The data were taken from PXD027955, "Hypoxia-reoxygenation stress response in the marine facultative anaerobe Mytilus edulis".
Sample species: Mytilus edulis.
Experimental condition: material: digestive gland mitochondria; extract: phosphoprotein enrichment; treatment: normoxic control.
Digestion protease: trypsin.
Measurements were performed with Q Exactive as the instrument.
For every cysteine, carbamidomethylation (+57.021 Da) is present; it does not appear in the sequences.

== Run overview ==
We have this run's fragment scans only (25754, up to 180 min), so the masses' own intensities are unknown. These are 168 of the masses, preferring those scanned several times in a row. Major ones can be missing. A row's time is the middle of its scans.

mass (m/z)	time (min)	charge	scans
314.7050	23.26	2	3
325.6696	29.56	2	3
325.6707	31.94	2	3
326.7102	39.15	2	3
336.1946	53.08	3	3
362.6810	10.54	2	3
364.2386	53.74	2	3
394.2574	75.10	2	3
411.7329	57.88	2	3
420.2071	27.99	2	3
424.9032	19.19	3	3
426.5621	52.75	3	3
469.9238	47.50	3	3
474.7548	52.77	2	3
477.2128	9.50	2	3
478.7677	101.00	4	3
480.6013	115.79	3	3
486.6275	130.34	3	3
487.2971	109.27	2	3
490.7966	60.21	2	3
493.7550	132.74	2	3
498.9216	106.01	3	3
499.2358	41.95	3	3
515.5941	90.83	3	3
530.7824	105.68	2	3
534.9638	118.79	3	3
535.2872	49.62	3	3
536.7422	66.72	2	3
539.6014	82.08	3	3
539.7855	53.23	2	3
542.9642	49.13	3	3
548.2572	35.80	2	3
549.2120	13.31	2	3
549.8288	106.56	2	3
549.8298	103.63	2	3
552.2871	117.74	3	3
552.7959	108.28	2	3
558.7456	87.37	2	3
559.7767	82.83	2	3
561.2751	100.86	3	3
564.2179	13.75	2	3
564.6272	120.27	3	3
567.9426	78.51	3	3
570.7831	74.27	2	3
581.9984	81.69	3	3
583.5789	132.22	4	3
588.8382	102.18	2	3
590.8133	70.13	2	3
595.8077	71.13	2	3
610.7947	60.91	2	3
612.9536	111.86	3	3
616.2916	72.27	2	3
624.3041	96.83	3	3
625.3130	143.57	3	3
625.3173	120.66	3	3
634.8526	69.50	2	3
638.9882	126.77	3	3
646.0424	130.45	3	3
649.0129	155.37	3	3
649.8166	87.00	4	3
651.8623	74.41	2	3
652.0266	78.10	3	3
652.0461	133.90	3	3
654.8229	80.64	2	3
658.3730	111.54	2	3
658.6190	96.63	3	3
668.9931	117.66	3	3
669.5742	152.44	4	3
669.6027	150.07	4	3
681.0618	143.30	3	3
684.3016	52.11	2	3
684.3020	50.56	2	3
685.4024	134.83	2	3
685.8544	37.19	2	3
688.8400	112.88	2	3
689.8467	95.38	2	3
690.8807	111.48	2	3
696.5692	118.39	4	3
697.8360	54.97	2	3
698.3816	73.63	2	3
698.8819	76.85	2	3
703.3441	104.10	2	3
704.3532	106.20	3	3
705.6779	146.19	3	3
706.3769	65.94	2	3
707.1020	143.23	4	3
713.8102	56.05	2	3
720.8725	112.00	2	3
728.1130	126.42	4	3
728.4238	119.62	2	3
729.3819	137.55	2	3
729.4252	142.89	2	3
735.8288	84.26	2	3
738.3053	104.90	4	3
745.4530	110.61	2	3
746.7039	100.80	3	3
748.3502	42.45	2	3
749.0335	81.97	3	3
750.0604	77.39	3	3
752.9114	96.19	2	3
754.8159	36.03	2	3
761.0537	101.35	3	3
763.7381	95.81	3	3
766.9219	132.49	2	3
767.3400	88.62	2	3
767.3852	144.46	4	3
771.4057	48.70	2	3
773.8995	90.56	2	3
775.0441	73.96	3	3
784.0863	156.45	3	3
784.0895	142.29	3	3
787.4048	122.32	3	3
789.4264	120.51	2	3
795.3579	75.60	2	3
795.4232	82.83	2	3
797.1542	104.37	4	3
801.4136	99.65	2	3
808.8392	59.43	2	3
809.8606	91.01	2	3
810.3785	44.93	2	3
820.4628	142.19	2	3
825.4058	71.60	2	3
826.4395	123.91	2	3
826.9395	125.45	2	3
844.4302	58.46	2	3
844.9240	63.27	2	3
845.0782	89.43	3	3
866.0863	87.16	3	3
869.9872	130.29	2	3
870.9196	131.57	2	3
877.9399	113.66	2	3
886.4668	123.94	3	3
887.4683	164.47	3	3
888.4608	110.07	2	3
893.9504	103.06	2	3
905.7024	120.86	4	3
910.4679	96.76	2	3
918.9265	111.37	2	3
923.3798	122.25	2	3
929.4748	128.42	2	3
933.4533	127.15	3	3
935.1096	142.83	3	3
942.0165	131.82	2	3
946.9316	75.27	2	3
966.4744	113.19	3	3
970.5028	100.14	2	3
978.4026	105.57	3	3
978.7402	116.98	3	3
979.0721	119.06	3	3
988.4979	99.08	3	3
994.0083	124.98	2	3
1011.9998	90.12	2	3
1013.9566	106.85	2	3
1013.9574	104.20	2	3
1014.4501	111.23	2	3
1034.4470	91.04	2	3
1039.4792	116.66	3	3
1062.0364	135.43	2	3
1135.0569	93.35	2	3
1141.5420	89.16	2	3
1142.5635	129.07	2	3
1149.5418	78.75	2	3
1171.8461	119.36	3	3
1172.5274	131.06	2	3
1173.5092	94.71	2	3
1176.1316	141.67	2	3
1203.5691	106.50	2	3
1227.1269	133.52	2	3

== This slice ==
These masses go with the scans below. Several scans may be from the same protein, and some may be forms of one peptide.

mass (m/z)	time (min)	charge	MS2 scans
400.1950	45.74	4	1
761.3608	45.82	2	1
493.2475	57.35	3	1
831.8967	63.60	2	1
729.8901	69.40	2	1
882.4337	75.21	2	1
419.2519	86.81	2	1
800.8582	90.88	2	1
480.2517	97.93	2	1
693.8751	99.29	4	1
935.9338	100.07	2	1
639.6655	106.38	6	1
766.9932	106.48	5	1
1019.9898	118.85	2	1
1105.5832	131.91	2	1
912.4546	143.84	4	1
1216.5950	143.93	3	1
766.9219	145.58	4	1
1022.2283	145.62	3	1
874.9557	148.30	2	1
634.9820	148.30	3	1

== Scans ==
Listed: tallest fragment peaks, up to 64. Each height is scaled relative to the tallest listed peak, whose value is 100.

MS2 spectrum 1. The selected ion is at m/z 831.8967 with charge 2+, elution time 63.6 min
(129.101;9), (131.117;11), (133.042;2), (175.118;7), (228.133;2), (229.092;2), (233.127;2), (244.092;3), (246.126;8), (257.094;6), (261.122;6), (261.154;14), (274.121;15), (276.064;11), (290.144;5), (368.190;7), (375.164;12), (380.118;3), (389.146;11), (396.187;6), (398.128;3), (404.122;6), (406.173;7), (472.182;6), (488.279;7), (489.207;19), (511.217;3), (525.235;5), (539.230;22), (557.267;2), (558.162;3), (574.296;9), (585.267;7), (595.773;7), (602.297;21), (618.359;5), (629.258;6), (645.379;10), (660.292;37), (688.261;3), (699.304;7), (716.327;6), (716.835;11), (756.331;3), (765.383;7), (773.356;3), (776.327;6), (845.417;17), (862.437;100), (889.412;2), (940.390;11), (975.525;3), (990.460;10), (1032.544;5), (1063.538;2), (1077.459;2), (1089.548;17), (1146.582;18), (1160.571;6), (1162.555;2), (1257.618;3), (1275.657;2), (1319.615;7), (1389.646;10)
Fragment matches:
y2	261.15
y4	488.28
y6	765.38
y7	862.44
y8	975.53
y9	1032.54
y11	1146.58
b2	274.12
b3	389.15
b7	688.26
y1-H2O	129.10
y7-NH3	845.42
y12-NH3	1257.62
a2	246.13
int(GGI)	228.13
int(PYN)	375.16
int(CDQ)	404.12
int(PYNN)	489.21
int(PYNNIN)	716.33
immonium C(cam)	133.04
Possible peptides:
  LCDQGGGIPYNNINK: very high

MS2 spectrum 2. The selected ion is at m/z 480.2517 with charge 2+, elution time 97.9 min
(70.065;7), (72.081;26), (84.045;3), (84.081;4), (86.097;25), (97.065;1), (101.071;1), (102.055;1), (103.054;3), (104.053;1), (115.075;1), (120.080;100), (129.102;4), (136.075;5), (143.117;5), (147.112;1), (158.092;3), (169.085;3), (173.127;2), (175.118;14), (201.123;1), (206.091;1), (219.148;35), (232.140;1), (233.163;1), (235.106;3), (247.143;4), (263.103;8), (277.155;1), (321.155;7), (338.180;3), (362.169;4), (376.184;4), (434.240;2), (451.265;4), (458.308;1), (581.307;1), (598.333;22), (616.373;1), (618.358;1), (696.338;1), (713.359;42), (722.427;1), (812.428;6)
Fragment matches:
y1	175.12
y2	338.18
y3	451.27
y4	598.33
y5	713.36
y6	812.43
b2	247.14
b3	362.17
y1-NH3	158.09
y2-NH3	321.16
y3-NH3	434.24
y4-NH3	581.31
y5-NH3	696.34
a2	219.15
int(DF-CO)	235.11
int(DF)	263.10
int(LY)	277.16
int(DFL)	376.18
immonium V	72.08
immonium L/I	86.10
immonium F	120.08
immonium Y	136.08
Possible peptides:
  FVDFLYR: very high

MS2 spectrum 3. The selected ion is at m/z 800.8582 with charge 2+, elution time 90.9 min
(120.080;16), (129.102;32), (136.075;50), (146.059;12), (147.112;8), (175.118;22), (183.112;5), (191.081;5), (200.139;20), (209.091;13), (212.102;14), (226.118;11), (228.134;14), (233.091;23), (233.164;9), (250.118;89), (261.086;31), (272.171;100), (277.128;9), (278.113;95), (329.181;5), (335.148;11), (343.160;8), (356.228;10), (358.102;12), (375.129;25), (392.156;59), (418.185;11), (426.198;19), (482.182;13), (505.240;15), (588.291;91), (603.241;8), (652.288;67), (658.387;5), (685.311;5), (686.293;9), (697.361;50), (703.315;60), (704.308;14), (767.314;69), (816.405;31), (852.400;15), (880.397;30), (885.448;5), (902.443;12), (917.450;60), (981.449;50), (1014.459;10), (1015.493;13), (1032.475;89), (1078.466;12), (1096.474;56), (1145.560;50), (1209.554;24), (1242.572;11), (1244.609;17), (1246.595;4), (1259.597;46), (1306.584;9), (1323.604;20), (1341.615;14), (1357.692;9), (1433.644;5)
Fragment matches:
y1	175.12
y2	335.15
y3	482.18
y5	652.29
y6	767.31
y7	880.40
y8	981.45
y9	1096.47
y10	1209.55
y11	1323.60
b2	278.11
b3	392.16
b4	505.24
y3-CH4SO	418.19
y5-CH4SO	588.29
y6-CH4SO	703.32
y7-CH4SO	816.41
y8-CH4SO	917.45
y9-CH4SO	1032.48
y9-H2O	1078.47
y10-CH4SO	1145.56
y11-CH4SO	1259.60
y11-NH3	1306.58
b2-NH3	261.09
b3-NH3	375.13
b5-NH3	603.24
a2	250.12
int(NL-CO)	200.14
int(NL)	228.13
int(NLD)	343.16
immonium Y	136.08
Possible peptides:
  NYNLDTIDGLM(ox)CR: very high

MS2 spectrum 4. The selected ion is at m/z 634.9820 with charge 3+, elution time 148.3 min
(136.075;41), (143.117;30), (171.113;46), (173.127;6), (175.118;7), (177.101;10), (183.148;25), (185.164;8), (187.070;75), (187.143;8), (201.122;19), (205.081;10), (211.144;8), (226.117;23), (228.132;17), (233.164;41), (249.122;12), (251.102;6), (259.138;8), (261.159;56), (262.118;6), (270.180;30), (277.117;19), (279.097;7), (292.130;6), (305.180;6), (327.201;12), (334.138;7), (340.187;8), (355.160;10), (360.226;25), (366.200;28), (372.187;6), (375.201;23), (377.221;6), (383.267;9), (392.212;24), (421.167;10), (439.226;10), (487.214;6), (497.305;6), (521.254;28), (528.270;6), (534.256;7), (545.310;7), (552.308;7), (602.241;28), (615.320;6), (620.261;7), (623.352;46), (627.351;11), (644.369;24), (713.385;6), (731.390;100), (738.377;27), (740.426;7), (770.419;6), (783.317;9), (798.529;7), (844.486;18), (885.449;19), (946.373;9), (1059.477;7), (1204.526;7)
Fragment matches:
y3	305.18
y4	392.21
y5	521.25
y7	731.39
y7(2+)	366.20
b2	277.12
b6	783.32
b7	946.37
y7-H2O	713.39
b4-H2O	487.21
b5-H2O	602.24
a2	249.12
int(PIE)	340.19
immonium Y	136.08
Possible peptides:
  EFDLDYYLLPIESTGK: very high

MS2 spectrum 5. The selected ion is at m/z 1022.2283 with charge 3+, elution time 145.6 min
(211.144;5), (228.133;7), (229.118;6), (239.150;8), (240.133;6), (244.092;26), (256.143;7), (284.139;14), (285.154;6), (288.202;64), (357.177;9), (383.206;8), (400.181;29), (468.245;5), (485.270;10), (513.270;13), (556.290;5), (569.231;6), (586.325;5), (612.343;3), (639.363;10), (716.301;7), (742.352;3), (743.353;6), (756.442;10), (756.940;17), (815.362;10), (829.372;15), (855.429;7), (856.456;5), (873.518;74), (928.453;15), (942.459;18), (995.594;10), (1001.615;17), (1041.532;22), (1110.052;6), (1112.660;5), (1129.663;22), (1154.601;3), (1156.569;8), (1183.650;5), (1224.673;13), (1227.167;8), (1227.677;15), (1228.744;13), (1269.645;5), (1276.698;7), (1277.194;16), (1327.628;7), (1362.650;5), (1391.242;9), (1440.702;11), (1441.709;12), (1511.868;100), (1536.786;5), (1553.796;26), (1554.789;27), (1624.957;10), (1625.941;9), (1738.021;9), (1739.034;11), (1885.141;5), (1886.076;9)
Fragment matches:
y2	288.20
y7	873.52
y8	1001.62
y9	1129.66
y10	1228.74
y12	1511.87
y12(2+)	756.44
y13	1624.96
y14	1738.02
y15	1885.14
y20(2+)	1183.65
y21(2+)	1227.17
y22(2+)	1276.70
b3	285.15
b4	400.18
b5	513.27
b6	612.34
b10	942.46
b13	1327.63
b14	1440.70
b15	1553.80
y9-NH3	1112.66
b15-NH3	1536.79
a5	485.27
int(IP)	211.14
int(VQ)	228.13
int(DI)	229.12
int(QD)	244.09
int(PW-CO)	256.14
int(PW)	284.14
int(QDI)	357.18
int(PWV)	383.21
int(PIIFD)	586.33
int(PWVQK)	639.36
y12(2+) 13C	756.94
y21(2+) 13C	1227.68
y22(2+) 13C	1277.19
b14 13C	1441.71
b15 13C	1554.79
y14 13C	1739.03
Possible peptides:
  GVQDIVSGEGTHFLIPWVQKPIIFDIR: very high

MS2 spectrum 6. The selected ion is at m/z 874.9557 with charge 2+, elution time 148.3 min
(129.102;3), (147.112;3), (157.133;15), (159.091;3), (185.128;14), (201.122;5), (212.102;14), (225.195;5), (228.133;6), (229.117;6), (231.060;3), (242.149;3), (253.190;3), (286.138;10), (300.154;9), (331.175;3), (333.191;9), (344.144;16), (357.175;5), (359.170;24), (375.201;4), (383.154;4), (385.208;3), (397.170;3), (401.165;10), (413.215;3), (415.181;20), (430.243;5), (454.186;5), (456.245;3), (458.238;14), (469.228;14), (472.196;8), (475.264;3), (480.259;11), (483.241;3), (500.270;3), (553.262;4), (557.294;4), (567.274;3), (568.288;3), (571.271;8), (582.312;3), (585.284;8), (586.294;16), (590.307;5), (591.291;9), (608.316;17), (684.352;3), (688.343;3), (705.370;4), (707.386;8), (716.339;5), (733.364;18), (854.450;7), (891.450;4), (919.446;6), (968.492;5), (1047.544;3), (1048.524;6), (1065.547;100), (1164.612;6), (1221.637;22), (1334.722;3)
Fragment matches:
y1	147.11
y2	333.19
y3	480.26
y4	608.32
y5	707.39
y6	854.45
y7	968.49
y8	1065.55
y9	1164.61
y10	1221.64
y11	1334.72
b2	185.13
b3	300.15
b4	415.18
b6	585.28
b7	684.35
y1-H2O	129.10
y4-H2O	590.31
y4-NH3	591.29
y8-NH3	1048.52
b4-H2O	397.17
b6-H2O	567.27
a2	157.13
a6	557.29
int(LD-CO)	201.12
int(PN)	212.10
int(VQ)	228.13
int(LD)	229.12
int(DD)	231.06
int(DLG)	286.14
int(LDD)	344.14
int(PNF)	359.17
int(FVQ)	375.20
int(DLGV)	385.21
int(DDLG)	401.17
int(VPNF)	458.24
int(PNFVQ)	586.29
int(PNFVQF)	733.36
immonium W	159.09
Possible peptides:
  ALDDLGVPNFVQFWK: very high

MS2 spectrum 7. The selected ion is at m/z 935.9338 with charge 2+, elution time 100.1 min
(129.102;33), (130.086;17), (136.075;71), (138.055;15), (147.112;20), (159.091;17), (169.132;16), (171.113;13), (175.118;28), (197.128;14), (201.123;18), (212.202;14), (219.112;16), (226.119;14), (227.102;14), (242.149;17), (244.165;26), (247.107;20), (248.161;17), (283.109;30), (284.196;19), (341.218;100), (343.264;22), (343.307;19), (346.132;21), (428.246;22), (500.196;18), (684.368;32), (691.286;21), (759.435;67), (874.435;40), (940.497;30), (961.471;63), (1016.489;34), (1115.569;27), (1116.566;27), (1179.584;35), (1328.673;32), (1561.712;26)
Fragment matches:
y1	147.11
y2	244.17
y3	341.22
y4	428.25
y9	1016.49
y10	1115.57
y1-H2O	129.10
y1-NH3	130.09
b2-CH4SO	247.11
b6-CH4SO	691.29
a2	283.11
immonium Y	136.08
immonium W	159.09
y10 13C	1116.57
Possible peptides:
  M(ox)YETDVVVSDWTSPPK via the M+1 peak: high

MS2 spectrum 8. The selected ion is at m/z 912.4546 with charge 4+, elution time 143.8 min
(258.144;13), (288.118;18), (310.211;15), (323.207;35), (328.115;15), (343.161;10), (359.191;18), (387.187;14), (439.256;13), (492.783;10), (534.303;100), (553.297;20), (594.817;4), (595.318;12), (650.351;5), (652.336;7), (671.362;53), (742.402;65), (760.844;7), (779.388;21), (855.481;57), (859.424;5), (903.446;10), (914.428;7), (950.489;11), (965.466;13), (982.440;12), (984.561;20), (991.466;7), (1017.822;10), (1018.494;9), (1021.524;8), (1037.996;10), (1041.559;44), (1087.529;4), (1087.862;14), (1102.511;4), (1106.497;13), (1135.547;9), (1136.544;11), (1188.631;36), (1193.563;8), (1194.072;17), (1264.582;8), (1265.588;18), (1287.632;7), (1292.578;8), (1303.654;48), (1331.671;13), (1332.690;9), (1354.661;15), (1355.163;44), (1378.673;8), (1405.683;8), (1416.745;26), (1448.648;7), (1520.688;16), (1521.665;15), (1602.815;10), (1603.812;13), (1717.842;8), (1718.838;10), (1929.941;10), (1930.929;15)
Fragment matches:
y4	534.30
y5	671.36
y6	742.40
y7	855.48
y8	1041.56
y9	1188.63
y9(2+)	594.82
y10	1303.65
y10(2+)	652.34
y11	1416.75
y12	1602.82
y19(2+)	1193.56
y22(2+)	1354.66
y22(3+)	903.45
y27(3+)	1087.53
b3	258.14
b4	387.19
b16	1717.84
b16(2+)	859.42
b18	1929.94
b18(2+)	965.47
a4	359.19
int(TGE)	288.12
int(PIV)	310.21
int(PPK)	323.21
int(PDD)	328.12
int(VEN)	343.16
int(EPIV)	439.26
int(PIVEN)	553.30
int(PIVENP)	650.35
y27(3+) 13C	1087.86
y19(2+) 13C	1194.07
y22(2+) 13C	1355.16
y12 13C	1603.81
b16 13C	1718.84
b18 13C	1930.93
Possible peptides:
  VTGEPIVENPPKPETEPDDWLDFWLAHPVYR: very high

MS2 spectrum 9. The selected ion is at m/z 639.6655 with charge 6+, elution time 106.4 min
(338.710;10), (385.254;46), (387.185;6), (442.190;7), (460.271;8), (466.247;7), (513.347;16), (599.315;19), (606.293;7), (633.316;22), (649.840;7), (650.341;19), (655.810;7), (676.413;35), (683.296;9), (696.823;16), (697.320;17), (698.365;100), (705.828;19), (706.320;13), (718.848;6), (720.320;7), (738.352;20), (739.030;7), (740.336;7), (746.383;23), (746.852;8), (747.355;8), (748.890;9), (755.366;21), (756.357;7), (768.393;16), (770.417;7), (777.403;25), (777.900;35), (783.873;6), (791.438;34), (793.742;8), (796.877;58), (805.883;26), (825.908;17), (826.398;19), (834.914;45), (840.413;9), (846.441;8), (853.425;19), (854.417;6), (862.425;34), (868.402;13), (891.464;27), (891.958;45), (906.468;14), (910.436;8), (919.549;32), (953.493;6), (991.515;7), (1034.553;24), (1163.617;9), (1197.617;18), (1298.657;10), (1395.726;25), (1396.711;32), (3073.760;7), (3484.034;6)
Fragment matches:
y3	385.25
y4	513.35
y5	676.41
y5(2+)	338.71
y6	791.44
y7(2+)	460.27
y8	1034.55
y9	1197.62
y9(2+)	599.32
y10	1298.66
y10(2+)	649.84
y11	1395.73
y11(2+)	698.37
y12(2+)	748.89
y13(2+)	777.40
y14(2+)	834.91
y15(2+)	891.46
b6	683.30
b8	868.40
b13(2+)	705.83
b14(2+)	755.37
b15(2+)	805.88
b16(2+)	862.43
y13-H2O(2+)	768.39
y14-H2O(2+)	825.91
y14-NH3(2+)	826.40
b13-H2O(2+)	696.82
b13-NH3(2+)	697.32
b14-NH3(2+)	746.85
b15-H2O(2+)	796.88
b16-H2O(2+)	853.43
int(LDGT)	387.19
int(PSQE)	442.19
int(PTYDKD)	720.32
y10(2+) 13C	650.34
b14-NH3(2+) 13C	747.36
y13(2+) 13C	777.90
y15(2+) 13C	891.96
Possible peptides:
  LDTTHN(deam)GKPSQETVTLLNVLDGTPTYDKDYKPLR via the M+2 peak: high

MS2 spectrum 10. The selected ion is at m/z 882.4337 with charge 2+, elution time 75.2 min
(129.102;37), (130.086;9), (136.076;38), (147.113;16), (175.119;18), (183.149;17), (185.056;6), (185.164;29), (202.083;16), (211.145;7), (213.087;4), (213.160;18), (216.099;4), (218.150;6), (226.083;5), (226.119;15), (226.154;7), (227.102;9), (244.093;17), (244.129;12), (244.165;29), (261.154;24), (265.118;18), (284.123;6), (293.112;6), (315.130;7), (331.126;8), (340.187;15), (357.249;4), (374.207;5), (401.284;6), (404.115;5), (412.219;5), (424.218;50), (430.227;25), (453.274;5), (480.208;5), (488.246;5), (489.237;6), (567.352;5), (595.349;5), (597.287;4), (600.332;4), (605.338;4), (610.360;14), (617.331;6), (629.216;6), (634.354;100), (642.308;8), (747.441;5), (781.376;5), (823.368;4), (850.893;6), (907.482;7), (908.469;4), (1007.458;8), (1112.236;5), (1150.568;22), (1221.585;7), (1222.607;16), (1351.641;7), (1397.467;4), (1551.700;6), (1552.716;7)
Fragment matches:
y1	147.11
y2	261.15
y3	424.22
y5	634.35
y6	747.44
y7	907.48
y9	1150.57
y10	1221.59
y13	1551.70
b2	213.16
y1-H2O	129.10
y1-NH3	130.09
y2-NH3	244.13
y5-NH3	617.33
b6-NH3	597.29
a2	185.16
int(LP-CO)	183.15
int(SN)	202.08
int(LP)	211.15
int(NE-CO)	216.10
int(NE-H2O)	226.08
int(NE)	244.09
int(NEA)	315.13
int(SNE)	331.13
int(PIY)	374.21
int(PIYN)	488.25
immonium Y	136.08
y13 13C	1552.72
Possible peptides:
  VLSNEANECLPIYNK: very high

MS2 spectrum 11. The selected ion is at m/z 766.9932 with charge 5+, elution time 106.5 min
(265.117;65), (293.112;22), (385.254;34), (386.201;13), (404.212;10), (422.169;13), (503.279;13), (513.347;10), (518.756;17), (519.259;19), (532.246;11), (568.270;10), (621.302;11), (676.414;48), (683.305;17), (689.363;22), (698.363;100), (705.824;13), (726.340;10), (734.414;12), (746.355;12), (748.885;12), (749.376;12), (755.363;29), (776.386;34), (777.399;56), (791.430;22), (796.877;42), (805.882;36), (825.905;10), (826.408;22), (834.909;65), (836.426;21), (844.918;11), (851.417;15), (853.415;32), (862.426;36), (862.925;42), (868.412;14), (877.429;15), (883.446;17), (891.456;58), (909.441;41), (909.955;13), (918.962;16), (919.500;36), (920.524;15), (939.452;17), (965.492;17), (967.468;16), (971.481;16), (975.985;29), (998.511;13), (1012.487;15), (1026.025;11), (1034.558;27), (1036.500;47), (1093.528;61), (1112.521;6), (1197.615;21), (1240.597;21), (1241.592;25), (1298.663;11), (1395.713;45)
Fragment matches:
y3	385.25
y4	513.35
y5	676.41
y6	791.43
y8	1034.56
y9	1197.62
y10	1298.66
y11	1395.71
y11(2+)	698.36
y12(2+)	748.89
y13(2+)	777.40
y14(2+)	834.91
y15(2+)	891.46
b5	568.27
b6	683.31
b8	868.41
b13(2+)	705.82
b14(2+)	755.36
b15(2+)	805.88
b16(2+)	862.43
b17(2+)	918.96
b18(2+)	975.99
b27(3+)	971.48
y11-H2O(2+)	689.36
y14-H2O(2+)	825.91
y14-NH3(2+)	826.41
b14-H2O(2+)	746.36
b15-H2O(2+)	796.88
b16-H2O(2+)	853.42
b17-H2O(2+)	909.96
b18-NH3(2+)	967.47
int(TY)	265.12
b16(2+) 13C	862.93
Possible peptides:
  LDTTHN(deam)GKPSQETVTLLNVLDGTPTYDKDYKPLR: high

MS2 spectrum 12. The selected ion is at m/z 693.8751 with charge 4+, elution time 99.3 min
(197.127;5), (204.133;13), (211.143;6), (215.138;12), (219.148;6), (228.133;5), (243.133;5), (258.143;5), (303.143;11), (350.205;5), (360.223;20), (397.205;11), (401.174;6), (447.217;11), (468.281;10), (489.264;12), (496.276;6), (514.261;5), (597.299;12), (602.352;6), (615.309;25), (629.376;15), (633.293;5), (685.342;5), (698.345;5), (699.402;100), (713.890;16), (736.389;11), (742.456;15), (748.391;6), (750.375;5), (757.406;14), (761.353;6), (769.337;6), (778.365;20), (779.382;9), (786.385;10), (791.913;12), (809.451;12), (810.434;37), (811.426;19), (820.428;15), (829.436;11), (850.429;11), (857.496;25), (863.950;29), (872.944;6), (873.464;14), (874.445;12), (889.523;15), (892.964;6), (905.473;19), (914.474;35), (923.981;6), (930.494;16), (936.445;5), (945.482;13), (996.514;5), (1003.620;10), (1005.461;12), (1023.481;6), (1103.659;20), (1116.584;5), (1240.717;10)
Fragment matches:
y2	204.13
y4	360.22
y5	489.26
y6	602.35
y7	699.40
y7(2+)	350.21
b5	629.38
b6	742.46
b7	889.52
b9	1103.66
b10	1240.72
b12(2+)	713.89
b13(2+)	757.41
b15(2+)	829.44
b16(2+)	872.94
y8-H2O	809.45
y8-NH3	810.43
b2-NH3	303.14
b14-H2O(2+)	791.91
b15-H2O(2+)	820.43
b16-H2O(2+)	863.95
b17-H2O(2+)	914.47
int(PV)	197.13
int(PL)	211.14
int(LT)	215.14
int(VQ)	228.13
int(LE)	243.13
int(PLEG)	397.21
int(PLEGV)	496.28
Possible peptides:
  YRPVLLFLTHGESSGSTVQPLEGVGK via the M+1 peak: very high

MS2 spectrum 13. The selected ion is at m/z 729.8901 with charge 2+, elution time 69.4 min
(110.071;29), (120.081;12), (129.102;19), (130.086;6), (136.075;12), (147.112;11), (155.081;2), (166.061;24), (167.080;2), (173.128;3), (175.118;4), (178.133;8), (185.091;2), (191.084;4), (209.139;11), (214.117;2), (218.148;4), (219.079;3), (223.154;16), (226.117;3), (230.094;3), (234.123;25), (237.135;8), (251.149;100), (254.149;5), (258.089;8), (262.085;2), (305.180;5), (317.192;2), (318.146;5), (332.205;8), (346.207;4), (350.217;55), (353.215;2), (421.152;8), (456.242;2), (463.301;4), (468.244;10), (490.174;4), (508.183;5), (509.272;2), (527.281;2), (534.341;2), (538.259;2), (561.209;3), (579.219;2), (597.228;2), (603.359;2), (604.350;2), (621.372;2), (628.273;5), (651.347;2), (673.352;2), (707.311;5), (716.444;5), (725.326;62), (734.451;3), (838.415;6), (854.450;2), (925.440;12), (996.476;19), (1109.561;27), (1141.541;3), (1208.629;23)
Fragment matches:
y1	147.11
y2	218.15
y3	305.18
y4	468.24
y5	628.27
y6	725.33
y7	838.42
y8	925.44
y9	996.48
y10	1109.56
y11	1208.63
y12(2+)	673.35
b2	251.15
b3	350.22
b4	463.30
b5	534.34
b6	621.37
b7	734.45
y1-H2O	129.10
y1-NH3	130.09
y6-H2O	707.31
b3-H2O	332.21
b6-H2O	603.36
b7-H2O	716.44
a2	223.15
int(HV-CO)	209.14
int(PC-CO)	230.09
int(HV)	237.14
int(PC)	258.09
int(PCY)	421.15
int(PCYS)	508.18
int(PCYSA)	579.22
immonium H	110.07
immonium Y	136.08
Possible peptides:
  LHVIASLPCYSAK: very high

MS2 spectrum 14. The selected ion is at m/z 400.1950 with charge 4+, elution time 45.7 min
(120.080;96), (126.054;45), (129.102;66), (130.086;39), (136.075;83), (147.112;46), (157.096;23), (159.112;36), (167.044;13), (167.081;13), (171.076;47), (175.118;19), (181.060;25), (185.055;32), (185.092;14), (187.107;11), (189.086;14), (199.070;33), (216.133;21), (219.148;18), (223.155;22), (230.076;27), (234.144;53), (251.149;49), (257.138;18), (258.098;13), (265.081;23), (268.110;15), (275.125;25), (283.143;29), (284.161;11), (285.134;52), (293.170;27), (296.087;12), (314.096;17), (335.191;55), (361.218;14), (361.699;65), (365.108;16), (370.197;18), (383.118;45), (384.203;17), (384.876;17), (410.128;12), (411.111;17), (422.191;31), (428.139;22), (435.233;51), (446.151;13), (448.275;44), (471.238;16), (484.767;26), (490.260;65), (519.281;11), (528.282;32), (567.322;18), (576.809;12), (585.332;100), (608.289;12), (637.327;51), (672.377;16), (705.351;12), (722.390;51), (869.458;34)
Fragment matches:
y1	147.11
y2	234.14
y3	335.19
y4	448.28
y5	585.33
y5(2+)	293.17
y6	722.39
y6(2+)	361.70
y7	869.46
y7(2+)	435.23
y8(2+)	484.77
y9(2+)	528.28
y10(2+)	576.81
y10(3+)	384.88
b4	446.15
y1-H2O	129.10
y1-NH3	130.09
y2-H2O	216.13
y5-H2O	567.32
y9-H2O(2+)	519.28
b2-H2O	199.07
b3-H2O	314.10
b4-H2O	428.14
a2	189.09
int(PS-CO)	157.10
int(SV-CO)	159.11
int(PS-H2O)	167.08
int(PS)	185.09
int(SV)	187.11
int(HL-CO)	223.16
int(DN)	230.08
int(HL)	251.15
int(FH-CO)	257.14
int(HH)	275.13
int(PSV)	284.16
int(FH)	285.13
int(VFH)	384.20
int(FHH)	422.19
immonium F	120.08
Possible peptides:
  ESDNPSVFHHLTSK: very high

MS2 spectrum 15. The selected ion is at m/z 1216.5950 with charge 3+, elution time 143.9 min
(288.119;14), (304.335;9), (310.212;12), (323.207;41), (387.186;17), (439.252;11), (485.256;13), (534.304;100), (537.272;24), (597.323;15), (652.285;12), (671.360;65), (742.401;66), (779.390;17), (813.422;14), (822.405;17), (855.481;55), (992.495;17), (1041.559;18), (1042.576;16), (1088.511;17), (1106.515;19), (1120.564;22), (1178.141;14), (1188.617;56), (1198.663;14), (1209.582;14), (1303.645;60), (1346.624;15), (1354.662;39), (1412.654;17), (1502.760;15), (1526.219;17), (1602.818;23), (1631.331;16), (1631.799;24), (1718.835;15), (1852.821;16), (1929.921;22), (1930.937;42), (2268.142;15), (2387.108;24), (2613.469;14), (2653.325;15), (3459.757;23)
Relative to scan 8, the neutral mass is about 0.97 Da heavier. Recurring here: that scan's y5, y6, y7, y8, y9, y10, y12 and y22(2+). Moved by the same mass: that scan's b16 to 1718.84, b18 to 1930.94.
Fragment matches:
y4	534.30
y5	671.36
y6	742.40
y7	855.48
y8	1041.56
y9	1188.62
y10	1303.65
y12	1602.82
y15	1929.92
y22(2+)	1354.66
y25(2+)	1526.22
y27(2+)	1631.33
b4	387.19
b6	597.32
b16	1718.84
b18	1930.94
int(TGE)	288.12
int(PIV)	310.21
int(PPK)	323.21
int(EPIV)	439.25
Possible peptides:
  VTGEPIVEN(deam)PPKPETEPDDWLDFWLAHPVYR: high

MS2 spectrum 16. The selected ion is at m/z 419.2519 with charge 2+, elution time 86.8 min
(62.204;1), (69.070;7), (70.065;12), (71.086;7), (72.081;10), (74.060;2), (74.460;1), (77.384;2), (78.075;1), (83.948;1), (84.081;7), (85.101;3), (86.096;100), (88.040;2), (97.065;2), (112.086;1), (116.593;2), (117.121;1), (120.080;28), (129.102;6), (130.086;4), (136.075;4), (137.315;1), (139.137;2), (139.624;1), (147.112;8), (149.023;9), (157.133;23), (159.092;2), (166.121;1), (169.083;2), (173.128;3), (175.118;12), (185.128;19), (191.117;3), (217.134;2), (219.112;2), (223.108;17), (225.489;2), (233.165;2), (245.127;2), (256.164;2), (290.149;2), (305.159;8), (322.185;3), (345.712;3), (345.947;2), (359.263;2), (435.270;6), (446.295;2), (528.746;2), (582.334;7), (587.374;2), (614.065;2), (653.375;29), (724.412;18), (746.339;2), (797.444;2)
Fragment matches:
y1	175.12
y2	322.19
y3	435.27
y4	582.33
y5	653.38
y6	724.41
b2	185.13
b3	256.16
y2-NH3	305.16
a2	157.13
int(AF-CO)	191.12
int(AF)	219.11
int(AAF)	290.15
immonium L/I	86.10
immonium R-NH3	112.09
immonium F	120.08
Possible peptides:
  IAAFIFR: very high

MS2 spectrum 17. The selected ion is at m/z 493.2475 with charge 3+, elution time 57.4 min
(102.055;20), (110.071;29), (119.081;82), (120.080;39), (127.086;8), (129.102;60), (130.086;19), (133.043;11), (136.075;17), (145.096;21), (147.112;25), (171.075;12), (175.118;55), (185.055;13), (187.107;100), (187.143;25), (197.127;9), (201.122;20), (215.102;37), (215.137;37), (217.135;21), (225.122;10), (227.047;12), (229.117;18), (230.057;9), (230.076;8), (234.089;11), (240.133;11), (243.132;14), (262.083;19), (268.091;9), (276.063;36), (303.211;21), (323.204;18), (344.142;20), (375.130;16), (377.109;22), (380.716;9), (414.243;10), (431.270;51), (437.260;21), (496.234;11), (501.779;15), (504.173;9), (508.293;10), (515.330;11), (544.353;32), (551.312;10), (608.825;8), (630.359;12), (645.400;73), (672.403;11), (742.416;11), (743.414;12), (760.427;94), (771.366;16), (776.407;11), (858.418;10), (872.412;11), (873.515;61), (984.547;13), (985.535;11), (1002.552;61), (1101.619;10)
Fragment matches:
y1	175.12
y2	303.21
y3	431.27
y4	544.35
y5	645.40
y5(2+)	323.20
y6	760.43
y6(2+)	380.72
y7	873.52
y7(2+)	437.26
y8	1002.55
y8(2+)	501.78
y9	1101.62
y9(2+)	551.31
y10(2+)	608.83
b2	262.08
b3	377.11
y3-NH3	414.24
y6-H2O	742.42
y8-H2O	984.55
a2	234.09
int(DV-CO)	187.11
int(TL-CO)	187.14
int(TL-H2O)	197.13
int(VE-CO)	201.12
int(DV)	215.10
int(TL)	215.14
int(EL-H2O)	225.12
int(VE)	229.12
int(EL)	243.13
int(CD)	276.06
int(DVE)	344.14
int(CDV)	375.13
int(CDVE)	504.17
immonium E	102.06
immonium C(cam)	133.04
Possible peptides:
  TCDVELDTLQKR: very high

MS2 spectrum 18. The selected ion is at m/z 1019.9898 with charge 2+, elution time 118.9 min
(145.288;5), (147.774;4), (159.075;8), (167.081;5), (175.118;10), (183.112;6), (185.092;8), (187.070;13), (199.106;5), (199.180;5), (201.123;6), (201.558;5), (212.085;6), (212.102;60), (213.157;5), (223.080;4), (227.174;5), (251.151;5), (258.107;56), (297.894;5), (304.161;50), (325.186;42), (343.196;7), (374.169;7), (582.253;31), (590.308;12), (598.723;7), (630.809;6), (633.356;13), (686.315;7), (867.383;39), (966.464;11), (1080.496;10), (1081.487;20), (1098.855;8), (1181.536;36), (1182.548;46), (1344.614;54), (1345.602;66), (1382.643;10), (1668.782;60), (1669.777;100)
Fragment matches:
y1	175.12
y2	304.16
y4	582.25
y7	867.38
y8	966.46
y9	1080.50
y10	1181.54
y11	1344.61
y14	1668.78
b2	187.07
b3	258.11
a2	159.08
int(PN)	212.10
int(LPN)	325.19
y10 13C	1182.55
y14 13C	1669.78
Possible peptides:
  ADALPNIYTNVGLDYDER: very high

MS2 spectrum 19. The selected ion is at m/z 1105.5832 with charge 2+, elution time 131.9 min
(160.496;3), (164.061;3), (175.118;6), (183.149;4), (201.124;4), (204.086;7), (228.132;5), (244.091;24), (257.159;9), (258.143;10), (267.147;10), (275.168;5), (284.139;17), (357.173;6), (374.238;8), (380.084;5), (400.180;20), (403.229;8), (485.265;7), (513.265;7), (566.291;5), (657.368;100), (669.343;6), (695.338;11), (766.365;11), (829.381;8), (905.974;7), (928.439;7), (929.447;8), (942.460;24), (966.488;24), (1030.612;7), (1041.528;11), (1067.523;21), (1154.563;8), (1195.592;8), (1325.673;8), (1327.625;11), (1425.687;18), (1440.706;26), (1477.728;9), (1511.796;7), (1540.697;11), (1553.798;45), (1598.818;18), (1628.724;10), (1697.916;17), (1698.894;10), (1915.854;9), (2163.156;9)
Against scan 5, the neutral mass is about 854.51 Da lighter. Recurring here: that scan's b4, b5, b10, b13, b14 and b15. Moved by the same mass: that scan's y10 to 374.24 (y3 here), y12 to 657.37 (y5 here), y15 to 1030.61 (y8 here).
Fragment matches:
y2	275.17
y3	374.24
y5	657.37
y8	1030.61
y13	1511.80
y14	1598.82
y15	1697.92
b4	400.18
b5	513.27
b10	942.46
b13	1327.63
b14	1440.71
b15	1553.80
y2-NH3	258.14
b3-H2O	267.15
a3	257.16
int(VQ)	228.13
int(QD)	244.09
int(PW)	284.14
int(QDI)	357.17
Possible peptides:
  GVQDIVSGEGTHFLIPWVQK: very high

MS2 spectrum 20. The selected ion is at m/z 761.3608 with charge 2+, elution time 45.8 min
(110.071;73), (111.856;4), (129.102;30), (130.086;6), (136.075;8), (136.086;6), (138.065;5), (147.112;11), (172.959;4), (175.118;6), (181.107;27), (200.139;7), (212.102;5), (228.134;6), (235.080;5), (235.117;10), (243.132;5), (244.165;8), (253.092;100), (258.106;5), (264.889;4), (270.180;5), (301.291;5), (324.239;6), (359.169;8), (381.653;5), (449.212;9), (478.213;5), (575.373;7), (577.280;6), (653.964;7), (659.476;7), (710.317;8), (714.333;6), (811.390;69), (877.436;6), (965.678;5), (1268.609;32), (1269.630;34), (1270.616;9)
Fragment matches:
y1	147.11
y4	478.21
y5	577.28
y6	714.33
y7	811.39
y11	1268.61
b2	253.09
b6	710.32
y1-H2O	129.10
y1-NH3	130.09
b2-H2O	235.08
int(PN)	212.10
int(PH)	235.12
int(PNF)	359.17
int(PHVD)	449.21
immonium H	110.07
Possible peptides:
  HDPNFVPHVDSEK via the M+1 peak: very high

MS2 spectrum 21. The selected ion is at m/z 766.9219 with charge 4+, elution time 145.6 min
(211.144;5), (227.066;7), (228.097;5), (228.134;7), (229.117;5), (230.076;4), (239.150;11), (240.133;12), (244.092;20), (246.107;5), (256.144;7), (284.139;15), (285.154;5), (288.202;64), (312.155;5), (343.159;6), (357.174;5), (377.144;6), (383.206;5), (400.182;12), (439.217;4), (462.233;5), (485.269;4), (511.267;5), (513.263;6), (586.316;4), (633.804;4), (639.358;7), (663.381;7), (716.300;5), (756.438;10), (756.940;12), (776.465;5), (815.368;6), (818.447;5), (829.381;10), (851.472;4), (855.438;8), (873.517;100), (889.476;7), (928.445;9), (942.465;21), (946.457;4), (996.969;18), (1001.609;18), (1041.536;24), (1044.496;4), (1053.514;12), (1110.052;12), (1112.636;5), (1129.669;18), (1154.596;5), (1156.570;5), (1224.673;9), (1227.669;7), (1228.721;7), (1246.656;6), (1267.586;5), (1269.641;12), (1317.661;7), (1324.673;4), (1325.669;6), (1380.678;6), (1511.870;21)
Same neutral mass as scan 5, in a different charge state and at about the same time. Recurring here: that scan's b4, b5, y2, y7, y8, y9, y12 and y12(2+).
Fragment matches:
y2	288.20
y5	663.38
y6	776.47
y7	873.52
y8	1001.61
y9	1129.67
y12	1511.87
y12(2+)	756.44
y21(3+)	818.45
y22(3+)	851.47
b3	285.15
b4	400.18
b5	513.26
y9-NH3	1112.64
a5	485.27
int(IP)	211.14
int(VQ)	228.13
int(DI)	229.12
int(QD)	244.09
int(PW-CO)	256.14
int(PW)	284.14
int(VQD)	343.16
int(QDI)	357.17
int(PWV)	383.21
int(PWVQ)	511.27
int(PWVQK)	639.36
y12(2+) 13C	756.94
Possible peptides:
  GVQDIVSGEGTHFLIPWVQKPIIFDIR: very high
Likely also present: SGTIFDNILITDDESKAEEVGKELWEK, charge 4, m/z 767.39; its peaks: b3 246.11, y3 462.23, y7 889.48, y11 1317.66

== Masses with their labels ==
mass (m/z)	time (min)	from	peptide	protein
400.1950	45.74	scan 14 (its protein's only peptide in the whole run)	ESDNPSVFHHLTSK	Copper amine oxidase catalytic domain-containing protein (A0A8S3T9J3) (rests on one peptide)
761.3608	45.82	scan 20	HDPNFVPHVDSEK via the M+1 peak	Uncharacterized protein (A0A8S3TU63)
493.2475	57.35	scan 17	TCDVELDTLQKR	Uncharacterized protein (A0A8S3TU63)
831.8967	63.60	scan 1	LCDQGGGIPYNNINK	Protein-serine/threonine kinase (A0A8S3RQB4)
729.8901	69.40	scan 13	LHVIASLPCYSAK	Fe-S oxidoreductase (A0A8S3SE58)
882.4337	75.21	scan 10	VLSNEANECLPIYNK	Protein-serine/threonine kinase (A0A8S3RQB4)
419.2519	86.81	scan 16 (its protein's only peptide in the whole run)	IAAFIFR	SLC25A17 (A0A8S3V272) (rests on one peptide)
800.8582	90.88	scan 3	NYNLDTIDGLM(ox)CR	Fe-S oxidoreductase (A0A8S3SE58)
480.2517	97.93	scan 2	FVDFLYR	Fe-S oxidoreductase (A0A8S3SE58)
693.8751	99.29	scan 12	YRPVLLFLTHGESSGSTVQPLEGVGK via the M+1 peak	alanine--glyoxylate transaminase (A0A8S3T2C7)
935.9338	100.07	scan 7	M(ox)YETDVVVSDWTSPPK via the M+1 peak	Protein-serine/threonine kinase (A0A8S3RQB4)
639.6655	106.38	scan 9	LDTTHN(deam)GKPSQETVTLLNVLDGTPTYDKDYKPLR via the M+2 peak	Uncharacterized protein (A0A8S3TU63)
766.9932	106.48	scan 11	LDTTHN(deam)GKPSQETVTLLNVLDGTPTYDKDYKPLR	Uncharacterized protein (A0A8S3TU63)
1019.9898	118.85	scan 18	ADALPNIYTNVGLDYDER	Prohibitin (A0A8S3U687)
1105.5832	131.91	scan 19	GVQDIVSGEGTHFLIPWVQK	Prohibitin (A0A8S3U687)
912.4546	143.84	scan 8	VTGEPIVENPPKPETEPDDWLDFWLAHPVYR	Uncharacterized protein (A0A8S3TU63)
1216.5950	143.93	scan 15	VTGEPIVEN(deam)PPKPETEPDDWLDFWLAHPVYR	Uncharacterized protein (A0A8S3TU63)
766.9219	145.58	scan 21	GVQDIVSGEGTHFLIPWVQKPIIFDIR	Prohibitin (A0A8S3U687)
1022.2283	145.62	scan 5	GVQDIVSGEGTHFLIPWVQKPIIFDIR	Prohibitin (A0A8S3U687)
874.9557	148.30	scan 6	ALDDLGVPNFVQFWK	Fe-S oxidoreductase (A0A8S3SE58)
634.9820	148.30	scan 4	EFDLDYYLLPIESTGK	Uncharacterized protein (A0A8S3TU63)

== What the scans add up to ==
- Scans 1, 7 and 10: 3 peptides of Protein-serine/threonine kinase (MEDL_25261, A0A8S3RQB4). These scans cover residues 280-294, 355-369 and 374-389 of its 408 residues.
- Scans 2, 3, 6 and 13: 4 peptides of Fe-S oxidoreductase (MEDL_30065, A0A8S3SE58). These scans cover residues 33-47, 170-182, 264-270 and 284-296 of its 360 residues.
- Scans 4, 8, 9, 11, 15, 17 and 20: 5 peptides of Uncharacterized protein (MEDL_47423, A0A8S3TU63). These scans cover residues 32-43, 174-186, 211-241, 270-303 and 356-371 of its 459 residues.
- Scans 5, 18, 19 and 21: 3 peptides of Prohibitin (MEDL_50108, A0A8S3U687). These scans cover residues 42-68 and 98-115 of its 255 residues.